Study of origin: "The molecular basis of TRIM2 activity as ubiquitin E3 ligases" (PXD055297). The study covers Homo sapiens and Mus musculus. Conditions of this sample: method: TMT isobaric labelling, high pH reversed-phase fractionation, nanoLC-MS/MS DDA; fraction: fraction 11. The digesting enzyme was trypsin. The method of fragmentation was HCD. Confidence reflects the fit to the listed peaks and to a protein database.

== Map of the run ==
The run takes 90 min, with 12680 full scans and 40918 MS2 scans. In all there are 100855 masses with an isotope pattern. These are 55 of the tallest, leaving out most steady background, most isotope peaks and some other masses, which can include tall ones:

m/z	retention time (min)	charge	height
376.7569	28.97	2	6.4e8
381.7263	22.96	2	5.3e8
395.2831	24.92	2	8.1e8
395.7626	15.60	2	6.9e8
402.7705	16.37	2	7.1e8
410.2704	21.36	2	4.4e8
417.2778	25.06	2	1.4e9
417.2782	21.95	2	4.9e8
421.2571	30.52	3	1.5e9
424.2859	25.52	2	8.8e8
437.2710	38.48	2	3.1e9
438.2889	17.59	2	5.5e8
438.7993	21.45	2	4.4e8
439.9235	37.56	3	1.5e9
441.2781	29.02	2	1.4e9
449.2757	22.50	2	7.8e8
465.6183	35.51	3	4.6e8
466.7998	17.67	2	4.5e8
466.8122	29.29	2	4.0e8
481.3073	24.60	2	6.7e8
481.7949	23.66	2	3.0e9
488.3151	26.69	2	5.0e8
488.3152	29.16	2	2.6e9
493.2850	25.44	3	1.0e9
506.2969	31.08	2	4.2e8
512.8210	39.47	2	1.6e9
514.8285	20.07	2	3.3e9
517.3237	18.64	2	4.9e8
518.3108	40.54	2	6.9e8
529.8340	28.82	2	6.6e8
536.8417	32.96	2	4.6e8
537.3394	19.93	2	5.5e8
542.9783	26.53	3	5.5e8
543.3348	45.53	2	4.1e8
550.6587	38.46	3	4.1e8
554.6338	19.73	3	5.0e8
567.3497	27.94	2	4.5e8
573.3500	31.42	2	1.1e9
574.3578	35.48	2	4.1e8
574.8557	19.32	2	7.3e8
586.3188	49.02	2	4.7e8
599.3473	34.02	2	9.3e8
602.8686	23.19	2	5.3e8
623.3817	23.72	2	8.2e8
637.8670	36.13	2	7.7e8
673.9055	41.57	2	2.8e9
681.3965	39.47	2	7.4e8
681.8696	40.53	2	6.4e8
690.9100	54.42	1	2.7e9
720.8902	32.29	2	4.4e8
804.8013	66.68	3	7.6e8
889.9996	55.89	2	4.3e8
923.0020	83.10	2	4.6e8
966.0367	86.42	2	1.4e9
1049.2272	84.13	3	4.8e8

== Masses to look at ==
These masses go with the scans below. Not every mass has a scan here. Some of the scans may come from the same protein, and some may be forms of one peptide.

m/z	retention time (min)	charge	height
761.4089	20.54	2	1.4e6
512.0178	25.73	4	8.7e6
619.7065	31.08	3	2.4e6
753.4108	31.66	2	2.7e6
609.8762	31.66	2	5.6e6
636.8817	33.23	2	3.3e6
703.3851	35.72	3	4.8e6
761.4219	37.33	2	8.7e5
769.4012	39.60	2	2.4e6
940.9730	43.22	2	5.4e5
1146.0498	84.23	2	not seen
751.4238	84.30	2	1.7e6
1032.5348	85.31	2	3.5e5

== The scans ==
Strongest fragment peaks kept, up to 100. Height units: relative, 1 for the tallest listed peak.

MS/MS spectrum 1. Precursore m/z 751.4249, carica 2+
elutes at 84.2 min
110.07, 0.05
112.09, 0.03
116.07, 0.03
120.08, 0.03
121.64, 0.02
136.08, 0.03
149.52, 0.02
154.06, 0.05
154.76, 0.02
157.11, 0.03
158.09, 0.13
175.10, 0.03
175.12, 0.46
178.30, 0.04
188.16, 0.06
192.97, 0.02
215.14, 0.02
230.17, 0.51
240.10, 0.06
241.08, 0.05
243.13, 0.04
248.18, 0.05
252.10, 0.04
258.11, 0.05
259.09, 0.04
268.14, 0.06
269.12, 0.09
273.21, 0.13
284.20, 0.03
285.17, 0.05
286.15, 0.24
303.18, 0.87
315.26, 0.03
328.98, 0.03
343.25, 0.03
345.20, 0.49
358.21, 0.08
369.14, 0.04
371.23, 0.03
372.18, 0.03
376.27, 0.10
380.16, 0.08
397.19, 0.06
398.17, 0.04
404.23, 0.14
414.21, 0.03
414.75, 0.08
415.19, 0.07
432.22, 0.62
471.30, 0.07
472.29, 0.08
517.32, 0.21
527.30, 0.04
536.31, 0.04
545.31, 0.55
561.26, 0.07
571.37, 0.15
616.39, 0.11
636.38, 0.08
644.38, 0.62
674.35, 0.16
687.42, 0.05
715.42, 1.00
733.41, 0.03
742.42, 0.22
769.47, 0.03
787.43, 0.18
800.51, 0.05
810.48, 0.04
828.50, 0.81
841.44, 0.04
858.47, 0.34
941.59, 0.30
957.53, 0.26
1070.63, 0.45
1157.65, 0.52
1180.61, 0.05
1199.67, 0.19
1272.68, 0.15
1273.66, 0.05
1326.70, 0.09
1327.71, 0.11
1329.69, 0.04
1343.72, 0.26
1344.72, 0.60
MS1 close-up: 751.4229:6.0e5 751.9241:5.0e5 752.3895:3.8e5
Sequences that fit:
- [+229.1629]-DSLVALLEEQR [near certain, 99%]
Source protein: [F-actin]-monooxygenase MICAL3 (Mical3, Q8CJ19)
Peak labels:
y1 175.12
y2 303.18
y4 561.26
y5 674.35
y6 787.43
y7 858.47
y8 957.53
y10 1157.65
b1 345.20
b2 432.22
b3 545.31
b4 644.38
b5 715.42
b6 828.50
b7 941.59
b8 1070.63
b9 1199.67
y1-H2O 157.11
y1-NH3 158.09
y2-H2O 285.17
y2-NH3 286.15
y3-H2O 414.21
y3-NH3 415.19
y7-NH3 841.44
b3-H2O 527.30
a2 404.23
a3 517.32
a4 616.39
a5 687.42
a6 800.51
prec-H2O 2+ 742.42
int. LE-CO 215.14
int. EQ-H2O 240.10
int. EE-H2O 241.08
int. LE 243.13
int. EQ 258.11
int. EE 259.09
int. LVA 284.20
int. SLVA 371.23
imm. R-NH3 112.09
intact tag 230.17

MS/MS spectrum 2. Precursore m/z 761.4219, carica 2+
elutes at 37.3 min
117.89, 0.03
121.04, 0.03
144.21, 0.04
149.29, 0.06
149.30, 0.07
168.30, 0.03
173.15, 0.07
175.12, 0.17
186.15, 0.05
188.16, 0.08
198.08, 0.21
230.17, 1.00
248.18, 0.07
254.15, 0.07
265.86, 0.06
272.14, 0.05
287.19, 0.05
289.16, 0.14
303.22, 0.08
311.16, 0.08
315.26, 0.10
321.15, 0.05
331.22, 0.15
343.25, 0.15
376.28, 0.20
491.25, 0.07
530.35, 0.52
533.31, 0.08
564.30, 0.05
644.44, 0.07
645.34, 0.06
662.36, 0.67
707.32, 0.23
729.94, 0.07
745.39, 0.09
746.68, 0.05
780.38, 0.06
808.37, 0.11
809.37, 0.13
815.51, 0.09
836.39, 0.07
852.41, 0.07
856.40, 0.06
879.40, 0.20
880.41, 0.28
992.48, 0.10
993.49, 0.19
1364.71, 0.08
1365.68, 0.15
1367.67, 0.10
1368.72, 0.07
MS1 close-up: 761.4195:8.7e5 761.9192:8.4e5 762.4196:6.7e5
Sequences that fit:
- [+229.1629]-TC[+57.0215]TDTALPGK[+229.1629] [near certain, 99%]
Source protein: Lamina-associated polypeptide 2, isoforms alpha/zeta (Tmpo, Q61033)
Peak labels:
y1 376.28
y3 530.35
y6 815.51
b1 331.22
b2 491.25
b4 707.32
b5 808.37
b6 879.40
b7 992.48
a1 303.22
a3 564.30
intact tag 230.17

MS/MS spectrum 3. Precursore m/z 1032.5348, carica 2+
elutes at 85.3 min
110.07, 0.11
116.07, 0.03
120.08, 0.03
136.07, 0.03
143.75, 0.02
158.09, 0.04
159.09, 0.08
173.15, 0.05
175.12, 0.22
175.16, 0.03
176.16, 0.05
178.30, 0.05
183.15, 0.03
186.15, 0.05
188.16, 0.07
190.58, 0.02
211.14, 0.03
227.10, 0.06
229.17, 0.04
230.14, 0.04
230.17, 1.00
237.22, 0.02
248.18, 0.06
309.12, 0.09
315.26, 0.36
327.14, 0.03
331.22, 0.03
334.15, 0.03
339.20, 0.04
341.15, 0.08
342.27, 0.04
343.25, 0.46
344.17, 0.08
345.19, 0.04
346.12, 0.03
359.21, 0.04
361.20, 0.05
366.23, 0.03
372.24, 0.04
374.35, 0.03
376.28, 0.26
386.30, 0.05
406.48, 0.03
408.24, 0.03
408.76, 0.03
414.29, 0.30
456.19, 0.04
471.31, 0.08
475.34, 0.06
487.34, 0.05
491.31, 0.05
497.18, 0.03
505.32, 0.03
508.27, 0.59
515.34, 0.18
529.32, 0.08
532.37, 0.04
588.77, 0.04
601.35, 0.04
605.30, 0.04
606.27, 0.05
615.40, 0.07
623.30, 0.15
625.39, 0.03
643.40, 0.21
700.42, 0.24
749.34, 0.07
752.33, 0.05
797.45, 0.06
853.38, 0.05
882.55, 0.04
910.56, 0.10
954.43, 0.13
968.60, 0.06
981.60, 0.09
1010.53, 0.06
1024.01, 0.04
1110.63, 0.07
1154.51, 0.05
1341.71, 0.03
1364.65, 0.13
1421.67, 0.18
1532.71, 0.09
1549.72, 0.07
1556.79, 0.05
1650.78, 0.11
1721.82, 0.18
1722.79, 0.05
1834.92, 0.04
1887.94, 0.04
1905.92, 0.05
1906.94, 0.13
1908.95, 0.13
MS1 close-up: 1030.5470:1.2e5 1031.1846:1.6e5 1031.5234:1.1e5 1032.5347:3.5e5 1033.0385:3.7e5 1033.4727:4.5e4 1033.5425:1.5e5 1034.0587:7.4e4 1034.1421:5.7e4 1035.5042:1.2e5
Sequences that fit:
- [+229.1629]-IATQGPLAETTEDFWR [near certain, 99%]
Source protein: Receptor-type tyrosine-protein phosphatase delta (Ptprd, Q64487) (or a close relative)
Peak labels:
y1 175.12
y2 361.20
y3 508.27
y4 623.30
y5 752.33
y6 853.38
y7 954.43
y9 1154.51
y11 1364.65
y12 1421.67
y13 1549.72
y14 1650.78
y15 1721.82
b1 343.25
b2 414.29
b3 515.34
b4 643.40
b5 700.42
b7 910.56
b8 981.60
b9 1110.63
b13 1556.79
y1-NH3 158.09
y2-NH3 344.17
y4-NH3 606.27
y13-NH3 1532.71
b4-H2O 625.39
a1 315.26
a2 386.30
a3 487.34
prec-NH3 2+ 1024.01
int. PL-CO 183.15
int. PL 211.14
int. FW 334.15
int. GPLA 339.20
int. TED 346.12
imm. F 120.08
imm. W 159.09
intact tag 230.17

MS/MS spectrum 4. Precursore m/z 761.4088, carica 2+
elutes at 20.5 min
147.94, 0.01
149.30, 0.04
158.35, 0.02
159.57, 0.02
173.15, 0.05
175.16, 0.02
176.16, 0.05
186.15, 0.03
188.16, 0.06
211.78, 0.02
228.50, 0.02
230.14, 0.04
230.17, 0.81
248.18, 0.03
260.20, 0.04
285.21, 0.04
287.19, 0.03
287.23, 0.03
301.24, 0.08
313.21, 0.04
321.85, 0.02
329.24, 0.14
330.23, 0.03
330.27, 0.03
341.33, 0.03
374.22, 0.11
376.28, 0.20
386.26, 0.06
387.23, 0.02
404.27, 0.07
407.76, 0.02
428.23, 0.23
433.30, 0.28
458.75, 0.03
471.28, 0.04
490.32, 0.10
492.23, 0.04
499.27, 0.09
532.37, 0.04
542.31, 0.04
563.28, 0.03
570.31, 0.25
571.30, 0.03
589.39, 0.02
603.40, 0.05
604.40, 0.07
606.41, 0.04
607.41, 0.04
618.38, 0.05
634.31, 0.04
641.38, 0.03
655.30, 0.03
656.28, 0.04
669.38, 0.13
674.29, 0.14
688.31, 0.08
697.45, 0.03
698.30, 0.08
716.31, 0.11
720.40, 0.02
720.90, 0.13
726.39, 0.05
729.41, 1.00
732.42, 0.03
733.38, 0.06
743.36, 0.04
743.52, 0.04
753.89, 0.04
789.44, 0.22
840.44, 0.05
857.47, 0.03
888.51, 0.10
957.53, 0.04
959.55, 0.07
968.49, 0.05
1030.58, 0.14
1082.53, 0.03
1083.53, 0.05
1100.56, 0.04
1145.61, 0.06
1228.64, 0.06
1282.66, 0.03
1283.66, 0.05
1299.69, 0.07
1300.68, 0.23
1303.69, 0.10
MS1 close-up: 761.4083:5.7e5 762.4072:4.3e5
Sequences that fit:
- [+229.1629]-M[+15.9949]DAAVGNQNK[+229.1629] [near certain, 99%]
Source protein: [F-actin]-monooxygenase MICAL3 (Mical3, Q8CJ19)
Peak labels:
y1 376.28
y2 490.32
y3 618.38
y4 732.42
y5 789.44
y6 888.51
y7 959.55
y8 1030.58
y9 1145.61
b2 492.23
b4 634.31
b5 733.38
b2-CH4SO 428.23
b3-CH4SO 499.27
b4-CH4SO 570.31
b5-CH4SO 669.38
b6-CH4SO 726.39
b7-CH4SO 840.44
b8-CH4SO 968.49
prec-CH4SO 2+ 729.41
intact tag 230.17

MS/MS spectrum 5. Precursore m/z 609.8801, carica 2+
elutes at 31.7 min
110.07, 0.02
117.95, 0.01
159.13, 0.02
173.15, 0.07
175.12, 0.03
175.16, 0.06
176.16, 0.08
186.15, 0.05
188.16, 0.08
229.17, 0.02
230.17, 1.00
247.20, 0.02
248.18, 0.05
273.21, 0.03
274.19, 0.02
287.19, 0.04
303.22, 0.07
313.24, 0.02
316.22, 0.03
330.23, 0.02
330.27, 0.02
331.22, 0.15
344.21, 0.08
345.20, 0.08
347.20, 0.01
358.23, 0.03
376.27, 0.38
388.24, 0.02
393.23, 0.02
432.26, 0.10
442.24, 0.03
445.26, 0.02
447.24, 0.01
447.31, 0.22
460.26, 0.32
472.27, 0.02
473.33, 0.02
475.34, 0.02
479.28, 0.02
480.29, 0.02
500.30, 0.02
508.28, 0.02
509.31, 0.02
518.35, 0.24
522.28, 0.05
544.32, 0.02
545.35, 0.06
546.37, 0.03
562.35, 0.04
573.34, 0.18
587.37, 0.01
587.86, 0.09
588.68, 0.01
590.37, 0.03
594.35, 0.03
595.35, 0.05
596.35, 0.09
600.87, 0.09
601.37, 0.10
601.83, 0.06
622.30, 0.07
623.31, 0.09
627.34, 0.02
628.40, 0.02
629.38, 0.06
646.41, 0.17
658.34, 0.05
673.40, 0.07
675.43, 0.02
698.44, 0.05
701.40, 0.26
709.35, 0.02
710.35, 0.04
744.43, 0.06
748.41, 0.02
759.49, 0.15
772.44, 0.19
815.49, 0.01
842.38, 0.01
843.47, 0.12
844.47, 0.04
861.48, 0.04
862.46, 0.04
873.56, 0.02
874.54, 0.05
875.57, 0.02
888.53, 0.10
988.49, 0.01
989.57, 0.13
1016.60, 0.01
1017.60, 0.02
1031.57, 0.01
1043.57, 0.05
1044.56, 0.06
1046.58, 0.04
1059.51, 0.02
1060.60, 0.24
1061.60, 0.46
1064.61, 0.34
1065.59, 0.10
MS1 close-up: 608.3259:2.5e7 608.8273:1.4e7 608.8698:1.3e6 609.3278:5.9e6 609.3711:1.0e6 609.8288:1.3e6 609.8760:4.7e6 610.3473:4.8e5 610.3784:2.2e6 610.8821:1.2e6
Sequences that fit:
- [+229.1629]-TELQAAK[+229.1629] [very likely, 90%]
Source protein: Lamina-associated polypeptide 2, isoforms alpha/zeta (Tmpo, Q61033)
Peak labels:
y1 376.27
y2 447.31
y3 518.35
y4 646.41
y5 759.49
y6 888.53
b1 331.22
b2 460.26
b3 573.34
b4 701.40
b5 772.44
b6 843.47
y4-H2O 628.40
y4-NH3 629.38
a1 303.22
a2 432.26
a3 545.35
prec-H2O 2+ 600.87
prec-NH3 2+ 601.37
intact tag 230.17

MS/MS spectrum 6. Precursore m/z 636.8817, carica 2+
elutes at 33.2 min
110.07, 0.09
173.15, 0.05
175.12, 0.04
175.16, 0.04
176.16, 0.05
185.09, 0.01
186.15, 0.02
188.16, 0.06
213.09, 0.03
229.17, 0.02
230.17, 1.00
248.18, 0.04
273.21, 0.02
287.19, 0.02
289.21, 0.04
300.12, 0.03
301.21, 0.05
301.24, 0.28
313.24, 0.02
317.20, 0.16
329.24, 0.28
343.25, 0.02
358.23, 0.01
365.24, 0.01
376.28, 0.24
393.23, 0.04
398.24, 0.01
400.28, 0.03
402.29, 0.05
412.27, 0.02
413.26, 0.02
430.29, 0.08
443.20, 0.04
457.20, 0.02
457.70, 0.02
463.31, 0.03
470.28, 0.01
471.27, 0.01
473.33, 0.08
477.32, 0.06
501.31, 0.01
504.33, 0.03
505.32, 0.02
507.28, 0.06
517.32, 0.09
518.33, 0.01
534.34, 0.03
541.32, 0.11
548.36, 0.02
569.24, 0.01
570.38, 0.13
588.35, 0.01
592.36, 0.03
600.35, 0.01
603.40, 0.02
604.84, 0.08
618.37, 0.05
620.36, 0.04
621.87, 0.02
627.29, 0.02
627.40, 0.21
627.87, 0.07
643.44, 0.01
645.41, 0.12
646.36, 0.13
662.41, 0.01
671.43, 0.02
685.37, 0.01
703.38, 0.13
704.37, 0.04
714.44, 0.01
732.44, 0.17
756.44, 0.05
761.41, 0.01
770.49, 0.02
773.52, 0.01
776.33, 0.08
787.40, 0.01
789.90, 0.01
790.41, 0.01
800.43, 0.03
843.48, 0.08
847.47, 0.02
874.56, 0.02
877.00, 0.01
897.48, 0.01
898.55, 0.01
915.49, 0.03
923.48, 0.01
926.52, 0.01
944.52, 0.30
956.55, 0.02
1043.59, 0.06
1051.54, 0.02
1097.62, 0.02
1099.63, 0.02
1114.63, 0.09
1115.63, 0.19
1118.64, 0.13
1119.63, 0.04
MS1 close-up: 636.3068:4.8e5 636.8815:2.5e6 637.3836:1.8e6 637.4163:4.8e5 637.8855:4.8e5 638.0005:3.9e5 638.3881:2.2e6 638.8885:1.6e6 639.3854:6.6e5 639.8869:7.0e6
Sequences that fit:
- [+229.1629]-SLSEGPPK[+229.1629] [near certain, 99%]
Source protein: Lysine-specific demethylase 6B (Kdm6b, Q5NCY0)
Peak labels:
y1 376.28
y2 473.33
y3 570.38
y4 627.40
y5 756.44
y6 843.48
y7 956.55
b1 317.20
b2 430.29
b3 517.32
b4 646.36
b5 703.38
b6 800.43
b5-H2O 685.37
a1 289.21
a2 402.29
a4 618.37
prec-H2O 2+ 627.87
intact tag 230.17

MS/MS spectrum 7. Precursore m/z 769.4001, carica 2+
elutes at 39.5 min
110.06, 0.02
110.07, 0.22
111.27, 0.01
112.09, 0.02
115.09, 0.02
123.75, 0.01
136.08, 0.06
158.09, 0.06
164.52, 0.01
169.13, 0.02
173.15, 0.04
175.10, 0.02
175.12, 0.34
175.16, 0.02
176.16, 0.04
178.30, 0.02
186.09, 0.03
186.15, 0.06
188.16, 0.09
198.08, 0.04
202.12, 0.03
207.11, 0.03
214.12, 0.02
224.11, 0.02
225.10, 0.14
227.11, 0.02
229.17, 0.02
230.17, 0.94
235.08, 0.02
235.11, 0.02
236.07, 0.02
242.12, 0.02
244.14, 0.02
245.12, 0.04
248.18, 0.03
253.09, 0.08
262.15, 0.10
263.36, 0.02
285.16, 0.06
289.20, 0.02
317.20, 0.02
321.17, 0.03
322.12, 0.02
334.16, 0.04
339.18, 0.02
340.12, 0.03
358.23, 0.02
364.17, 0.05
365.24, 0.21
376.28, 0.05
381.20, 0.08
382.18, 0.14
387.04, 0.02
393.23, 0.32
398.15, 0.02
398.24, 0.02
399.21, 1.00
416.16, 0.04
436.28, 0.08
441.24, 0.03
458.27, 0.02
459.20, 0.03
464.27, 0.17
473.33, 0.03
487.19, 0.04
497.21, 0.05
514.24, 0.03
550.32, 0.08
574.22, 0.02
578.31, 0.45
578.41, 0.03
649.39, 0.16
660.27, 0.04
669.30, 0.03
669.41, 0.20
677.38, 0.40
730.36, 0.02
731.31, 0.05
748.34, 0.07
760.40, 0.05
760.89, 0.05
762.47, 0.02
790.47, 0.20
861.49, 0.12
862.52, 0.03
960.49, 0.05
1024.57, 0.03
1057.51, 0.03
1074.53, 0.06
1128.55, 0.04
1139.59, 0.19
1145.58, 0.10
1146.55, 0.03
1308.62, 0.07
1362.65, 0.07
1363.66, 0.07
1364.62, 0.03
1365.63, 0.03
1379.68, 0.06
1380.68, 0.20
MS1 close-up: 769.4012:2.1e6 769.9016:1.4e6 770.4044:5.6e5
Sequences that fit:
- [+229.1629]-YANVIAYDHSR [near certain, 99%]
Source protein: Receptor-type tyrosine-protein phosphatase delta (Ptprd, Q64487) (or a close relative)
Peak labels:
y1 175.12
y2 262.15
y3 399.21
y4 514.24
y6 748.34
y8 960.49
y9 1074.53
y10 1145.58
b1 393.23
b2 464.27
b3 578.31
b4 677.38
b5 790.47
b7 1024.57
b8 1139.59
y1-NH3 158.09
y2-H2O 244.14
y2-NH3 245.12
y3-H2O 381.20
y3-NH3 382.18
y4-NH3 497.21
y5-NH3 660.27
y6-NH3 731.31
y9-NH3 1057.51
y10-NH3 1128.55
a1 365.24
a2 436.28
a3 550.32
a4 649.39
a5 762.47
prec-H2O 2+ 760.40
prec-NH3 2+ 760.89
int. AN 186.09
int. AY-CO 207.11
int. NV 214.12
int. HS 225.10
int. AY 235.11
int. DH 253.09
int. ANV 285.16
int. DHS-H2O 322.12
int. DHS 340.12
int. ANVI 398.24
int. YDH 416.16
int. AYDH 487.19
imm. H 110.07
imm. R-NH3 112.09
imm. Y 136.08
intact tag 230.17

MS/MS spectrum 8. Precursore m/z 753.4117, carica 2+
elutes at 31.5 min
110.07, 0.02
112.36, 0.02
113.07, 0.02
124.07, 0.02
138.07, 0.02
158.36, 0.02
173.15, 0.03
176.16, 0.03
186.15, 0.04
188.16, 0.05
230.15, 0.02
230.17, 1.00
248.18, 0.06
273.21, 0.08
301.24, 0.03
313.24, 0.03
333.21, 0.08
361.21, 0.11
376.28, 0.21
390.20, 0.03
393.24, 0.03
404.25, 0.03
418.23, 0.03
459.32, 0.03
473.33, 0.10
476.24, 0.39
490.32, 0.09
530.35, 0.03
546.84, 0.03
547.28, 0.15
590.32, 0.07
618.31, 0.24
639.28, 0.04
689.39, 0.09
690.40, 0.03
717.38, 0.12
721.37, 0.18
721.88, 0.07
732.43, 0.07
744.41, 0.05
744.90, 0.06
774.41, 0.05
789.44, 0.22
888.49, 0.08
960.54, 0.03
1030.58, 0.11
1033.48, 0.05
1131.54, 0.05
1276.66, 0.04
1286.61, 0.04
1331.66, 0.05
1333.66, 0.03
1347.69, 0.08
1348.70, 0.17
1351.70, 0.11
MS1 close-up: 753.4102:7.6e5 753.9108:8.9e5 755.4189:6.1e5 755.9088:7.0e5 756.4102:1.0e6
Relative to scan 4, the neutral mass is about 15.99 Da lighter. The peaks in common include scan 4's y1, y2, y4, y5 and y8. Moved by the same mass: scan 4's b2 to 476.24, b4 to 618.31, b5 to 717.38.
Sequences that fit:
- [+229.1629]-MDAAVGNQNK[+229.1629] [near certain, 99%]
Source protein: [F-actin]-monooxygenase MICAL3 (Mical3, Q8CJ19)
Peak labels:
y1 376.28
y2 490.32
y4 732.43
y5 789.44
y8 1030.58
b1 361.21
b2 476.24
b3 547.28
b4 618.31
b5 717.38
b6 774.41
a1 333.21
a4 590.32
a5 689.39
prec-H2O 2+ 744.41
prec-NH3 2+ 744.90
intact tag 230.17

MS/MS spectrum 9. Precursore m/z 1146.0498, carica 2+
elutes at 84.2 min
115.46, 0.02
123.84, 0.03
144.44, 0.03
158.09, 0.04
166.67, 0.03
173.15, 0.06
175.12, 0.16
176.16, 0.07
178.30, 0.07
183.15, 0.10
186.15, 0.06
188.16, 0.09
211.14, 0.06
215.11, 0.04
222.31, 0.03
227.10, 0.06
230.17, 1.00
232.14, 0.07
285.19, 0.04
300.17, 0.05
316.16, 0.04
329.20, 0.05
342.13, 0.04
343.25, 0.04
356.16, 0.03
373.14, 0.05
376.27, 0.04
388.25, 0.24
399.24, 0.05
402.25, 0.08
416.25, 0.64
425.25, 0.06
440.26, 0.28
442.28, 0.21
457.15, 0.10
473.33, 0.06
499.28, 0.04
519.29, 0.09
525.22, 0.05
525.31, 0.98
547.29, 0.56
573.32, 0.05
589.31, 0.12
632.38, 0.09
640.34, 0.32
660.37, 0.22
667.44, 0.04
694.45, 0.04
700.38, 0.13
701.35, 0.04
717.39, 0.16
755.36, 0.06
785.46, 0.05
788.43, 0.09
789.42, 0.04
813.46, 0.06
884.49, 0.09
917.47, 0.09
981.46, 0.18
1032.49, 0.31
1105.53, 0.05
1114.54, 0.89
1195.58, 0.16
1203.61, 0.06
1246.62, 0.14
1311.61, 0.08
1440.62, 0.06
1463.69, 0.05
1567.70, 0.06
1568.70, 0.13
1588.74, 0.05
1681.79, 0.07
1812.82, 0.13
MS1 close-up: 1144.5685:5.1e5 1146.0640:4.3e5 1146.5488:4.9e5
Sequences that fit:
- [+229.1629]-WMLGAEDLTPEDDM[+15.9949]PIGR [near certain, 99%]
Source protein: Receptor-type tyrosine-protein phosphatase delta (Ptprd, Q64487)
Peak labels:
y1 175.12
y2 232.14
y4 442.28
y5 589.31
b1 416.25
b2 547.29
b3 660.37
b4 717.39
b5 788.43
b6 917.47
b7 1032.49
b9 1246.62
y1-NH3 158.09
y2-NH3 215.11
y4-NH3 425.25
y5-CH4SO 525.31
y6-CH4SO 640.34
y7-CH4SO 755.36
y9-CH4SO 981.46
y11-CH4SO 1195.58
a1 388.25
a2 519.29
a3 632.38
int. PED 342.13
int. GAED 373.14
int. PEDD 457.15
intact tag 230.17

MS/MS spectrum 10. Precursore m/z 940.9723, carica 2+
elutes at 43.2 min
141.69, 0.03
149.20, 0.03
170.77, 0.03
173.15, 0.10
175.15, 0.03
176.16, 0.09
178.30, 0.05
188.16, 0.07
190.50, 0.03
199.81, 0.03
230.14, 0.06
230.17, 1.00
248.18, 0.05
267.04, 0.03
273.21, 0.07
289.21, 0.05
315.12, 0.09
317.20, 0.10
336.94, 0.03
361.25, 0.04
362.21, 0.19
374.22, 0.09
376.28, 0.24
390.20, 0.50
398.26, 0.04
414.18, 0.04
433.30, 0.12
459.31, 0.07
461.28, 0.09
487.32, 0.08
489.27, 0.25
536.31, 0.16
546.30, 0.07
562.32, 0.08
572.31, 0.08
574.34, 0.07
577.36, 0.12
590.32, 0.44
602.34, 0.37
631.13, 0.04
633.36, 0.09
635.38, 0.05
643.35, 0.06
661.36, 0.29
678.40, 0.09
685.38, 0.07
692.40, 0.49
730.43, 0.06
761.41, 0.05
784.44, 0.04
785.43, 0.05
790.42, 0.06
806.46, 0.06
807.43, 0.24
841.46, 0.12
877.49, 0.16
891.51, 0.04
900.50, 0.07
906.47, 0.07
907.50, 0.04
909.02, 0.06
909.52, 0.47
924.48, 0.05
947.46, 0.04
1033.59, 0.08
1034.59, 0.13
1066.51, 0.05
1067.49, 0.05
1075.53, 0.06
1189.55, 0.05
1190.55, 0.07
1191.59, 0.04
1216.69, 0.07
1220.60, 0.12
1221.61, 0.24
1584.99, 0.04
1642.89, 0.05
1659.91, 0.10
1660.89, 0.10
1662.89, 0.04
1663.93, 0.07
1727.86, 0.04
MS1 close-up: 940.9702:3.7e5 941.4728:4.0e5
Sequences that fit:
- [+229.1629]-C[+57.0215]VTAPGC[+57.0215]VN[+0.9840]GVC[+57.0215]K[+229.1629] [near certain, 99%]
Source protein: Protein delta homolog 1 (Dlk1, Q09163)
Peak labels:
y1 376.28
y2 536.31
y3 635.38
y4 692.40
y5 807.43
y7 1066.51
y9 1220.60
b1 390.20
b2 489.27
b3 590.32
b4 661.36
b9 1189.55
b3-H2O 572.31
b4-H2O 643.35
a1 362.21
a2 461.28
a3 562.32
a4 633.36
int. PGC[+57.0215] 315.12
intact tag 230.17

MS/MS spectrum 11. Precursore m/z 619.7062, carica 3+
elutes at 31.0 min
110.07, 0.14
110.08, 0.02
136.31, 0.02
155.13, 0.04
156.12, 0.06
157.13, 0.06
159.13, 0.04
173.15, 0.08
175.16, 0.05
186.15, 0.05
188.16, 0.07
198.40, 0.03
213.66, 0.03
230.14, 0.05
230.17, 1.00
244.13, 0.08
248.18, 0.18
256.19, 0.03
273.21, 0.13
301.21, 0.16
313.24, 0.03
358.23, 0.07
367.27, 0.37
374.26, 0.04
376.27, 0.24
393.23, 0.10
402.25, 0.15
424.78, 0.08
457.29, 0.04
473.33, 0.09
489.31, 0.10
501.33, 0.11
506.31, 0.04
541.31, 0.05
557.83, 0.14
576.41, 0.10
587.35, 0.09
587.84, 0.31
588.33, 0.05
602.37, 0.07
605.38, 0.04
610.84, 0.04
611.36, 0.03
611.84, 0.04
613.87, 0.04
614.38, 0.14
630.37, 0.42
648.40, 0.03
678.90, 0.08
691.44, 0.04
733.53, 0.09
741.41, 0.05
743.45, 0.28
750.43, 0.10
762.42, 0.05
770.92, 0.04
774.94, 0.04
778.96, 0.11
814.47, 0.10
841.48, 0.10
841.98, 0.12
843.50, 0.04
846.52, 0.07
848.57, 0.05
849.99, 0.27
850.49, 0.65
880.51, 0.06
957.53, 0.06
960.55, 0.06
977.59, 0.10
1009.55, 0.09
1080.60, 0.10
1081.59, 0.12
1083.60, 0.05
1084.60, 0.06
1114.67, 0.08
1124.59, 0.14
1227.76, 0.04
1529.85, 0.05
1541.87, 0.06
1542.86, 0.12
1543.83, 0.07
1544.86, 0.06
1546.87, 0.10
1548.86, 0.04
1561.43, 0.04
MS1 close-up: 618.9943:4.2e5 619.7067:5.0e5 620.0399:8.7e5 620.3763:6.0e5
Sequences that fit:
- [+229.1629]-ATVELHEDK[+229.1629]K[+229.1629] [near certain, 99%]
Source protein: [Pyruvate dehydrogenase (acetyl-transferring)] kinase isozyme 3, mitochondrial (Pdk3, Q922H2)
Peak labels:
y1 376.27
y2 733.53
y2 2+ 367.27
y3 848.57
y3 2+ 424.78
y4 977.59
y4 2+ 489.31
y5 1114.67
y5 2+ 557.83
y6 2+ 614.38
y7 2+ 678.90
y9 2+ 778.96
b1 301.21
b2 402.25
b3 501.33
b4 630.37
b5 743.45
b6 880.51
b7 1009.55
b8 1124.59
a1 273.21
a2 374.26
a3 473.33
a4 602.37
imm. H 110.07
intact tag 230.17

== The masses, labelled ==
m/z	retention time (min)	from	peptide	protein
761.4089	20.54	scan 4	[+229.1629]-M[+15.9949]DAAVGNQNK[+229.1629]	Mical3
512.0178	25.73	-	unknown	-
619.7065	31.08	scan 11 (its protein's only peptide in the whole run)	[+229.1629]-ATVELHEDK[+229.1629]K[+229.1629]	Pdk3 (rests on one peptide)
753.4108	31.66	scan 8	[+229.1629]-MDAAVGNQNK[+229.1629]	Mical3
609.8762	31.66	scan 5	[+229.1629]-TELQAAK[+229.1629]	Tmpo
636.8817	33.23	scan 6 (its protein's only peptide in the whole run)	[+229.1629]-SLSEGPPK[+229.1629]	Kdm6b (rests on one peptide)
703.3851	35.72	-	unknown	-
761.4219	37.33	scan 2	[+229.1629]-TC[+57.0215]TDTALPGK[+229.1629]	Tmpo
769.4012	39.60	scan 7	[+229.1629]-YANVIAYDHSR	Ptprd (or a close relative)
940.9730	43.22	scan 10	[+229.1629]-C[+57.0215]VTAPGC[+57.0215]VN[+0.9840]GVC[+57.0215]K[+229.1629]	Dlk1
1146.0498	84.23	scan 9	[+229.1629]-WMLGAEDLTPEDDM[+15.9949]PIGR	Ptprd
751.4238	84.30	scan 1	[+229.1629]-DSLVALLEEQR	Mical3
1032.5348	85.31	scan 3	[+229.1629]-IATQGPLAETTEDFWR	Ptprd (or a close relative)

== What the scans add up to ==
- Scans 1, 4 and 8: 2 peptides of [F-actin]-monooxygenase MICAL3 (Mical3, Q8CJ19). These scans cover residues 712-721 and 1959-1969 of its 1993 residues.
- Scans 2 and 5: 2 peptides of Lamina-associated polypeptide 2, isoforms alpha/zeta (Tmpo, Q61033). These scans cover residues 234-240 and 253-262 of its 693 residues.
- Scans 3, 7 and 9: 3 peptides of Receptor-type tyrosine-protein phosphatase delta (Ptprd, Q64487). These scans cover residues 269-286, 1386-1396 and 1715-1730 of its 1912 residues. 2 of the peptides could also come from a close relative.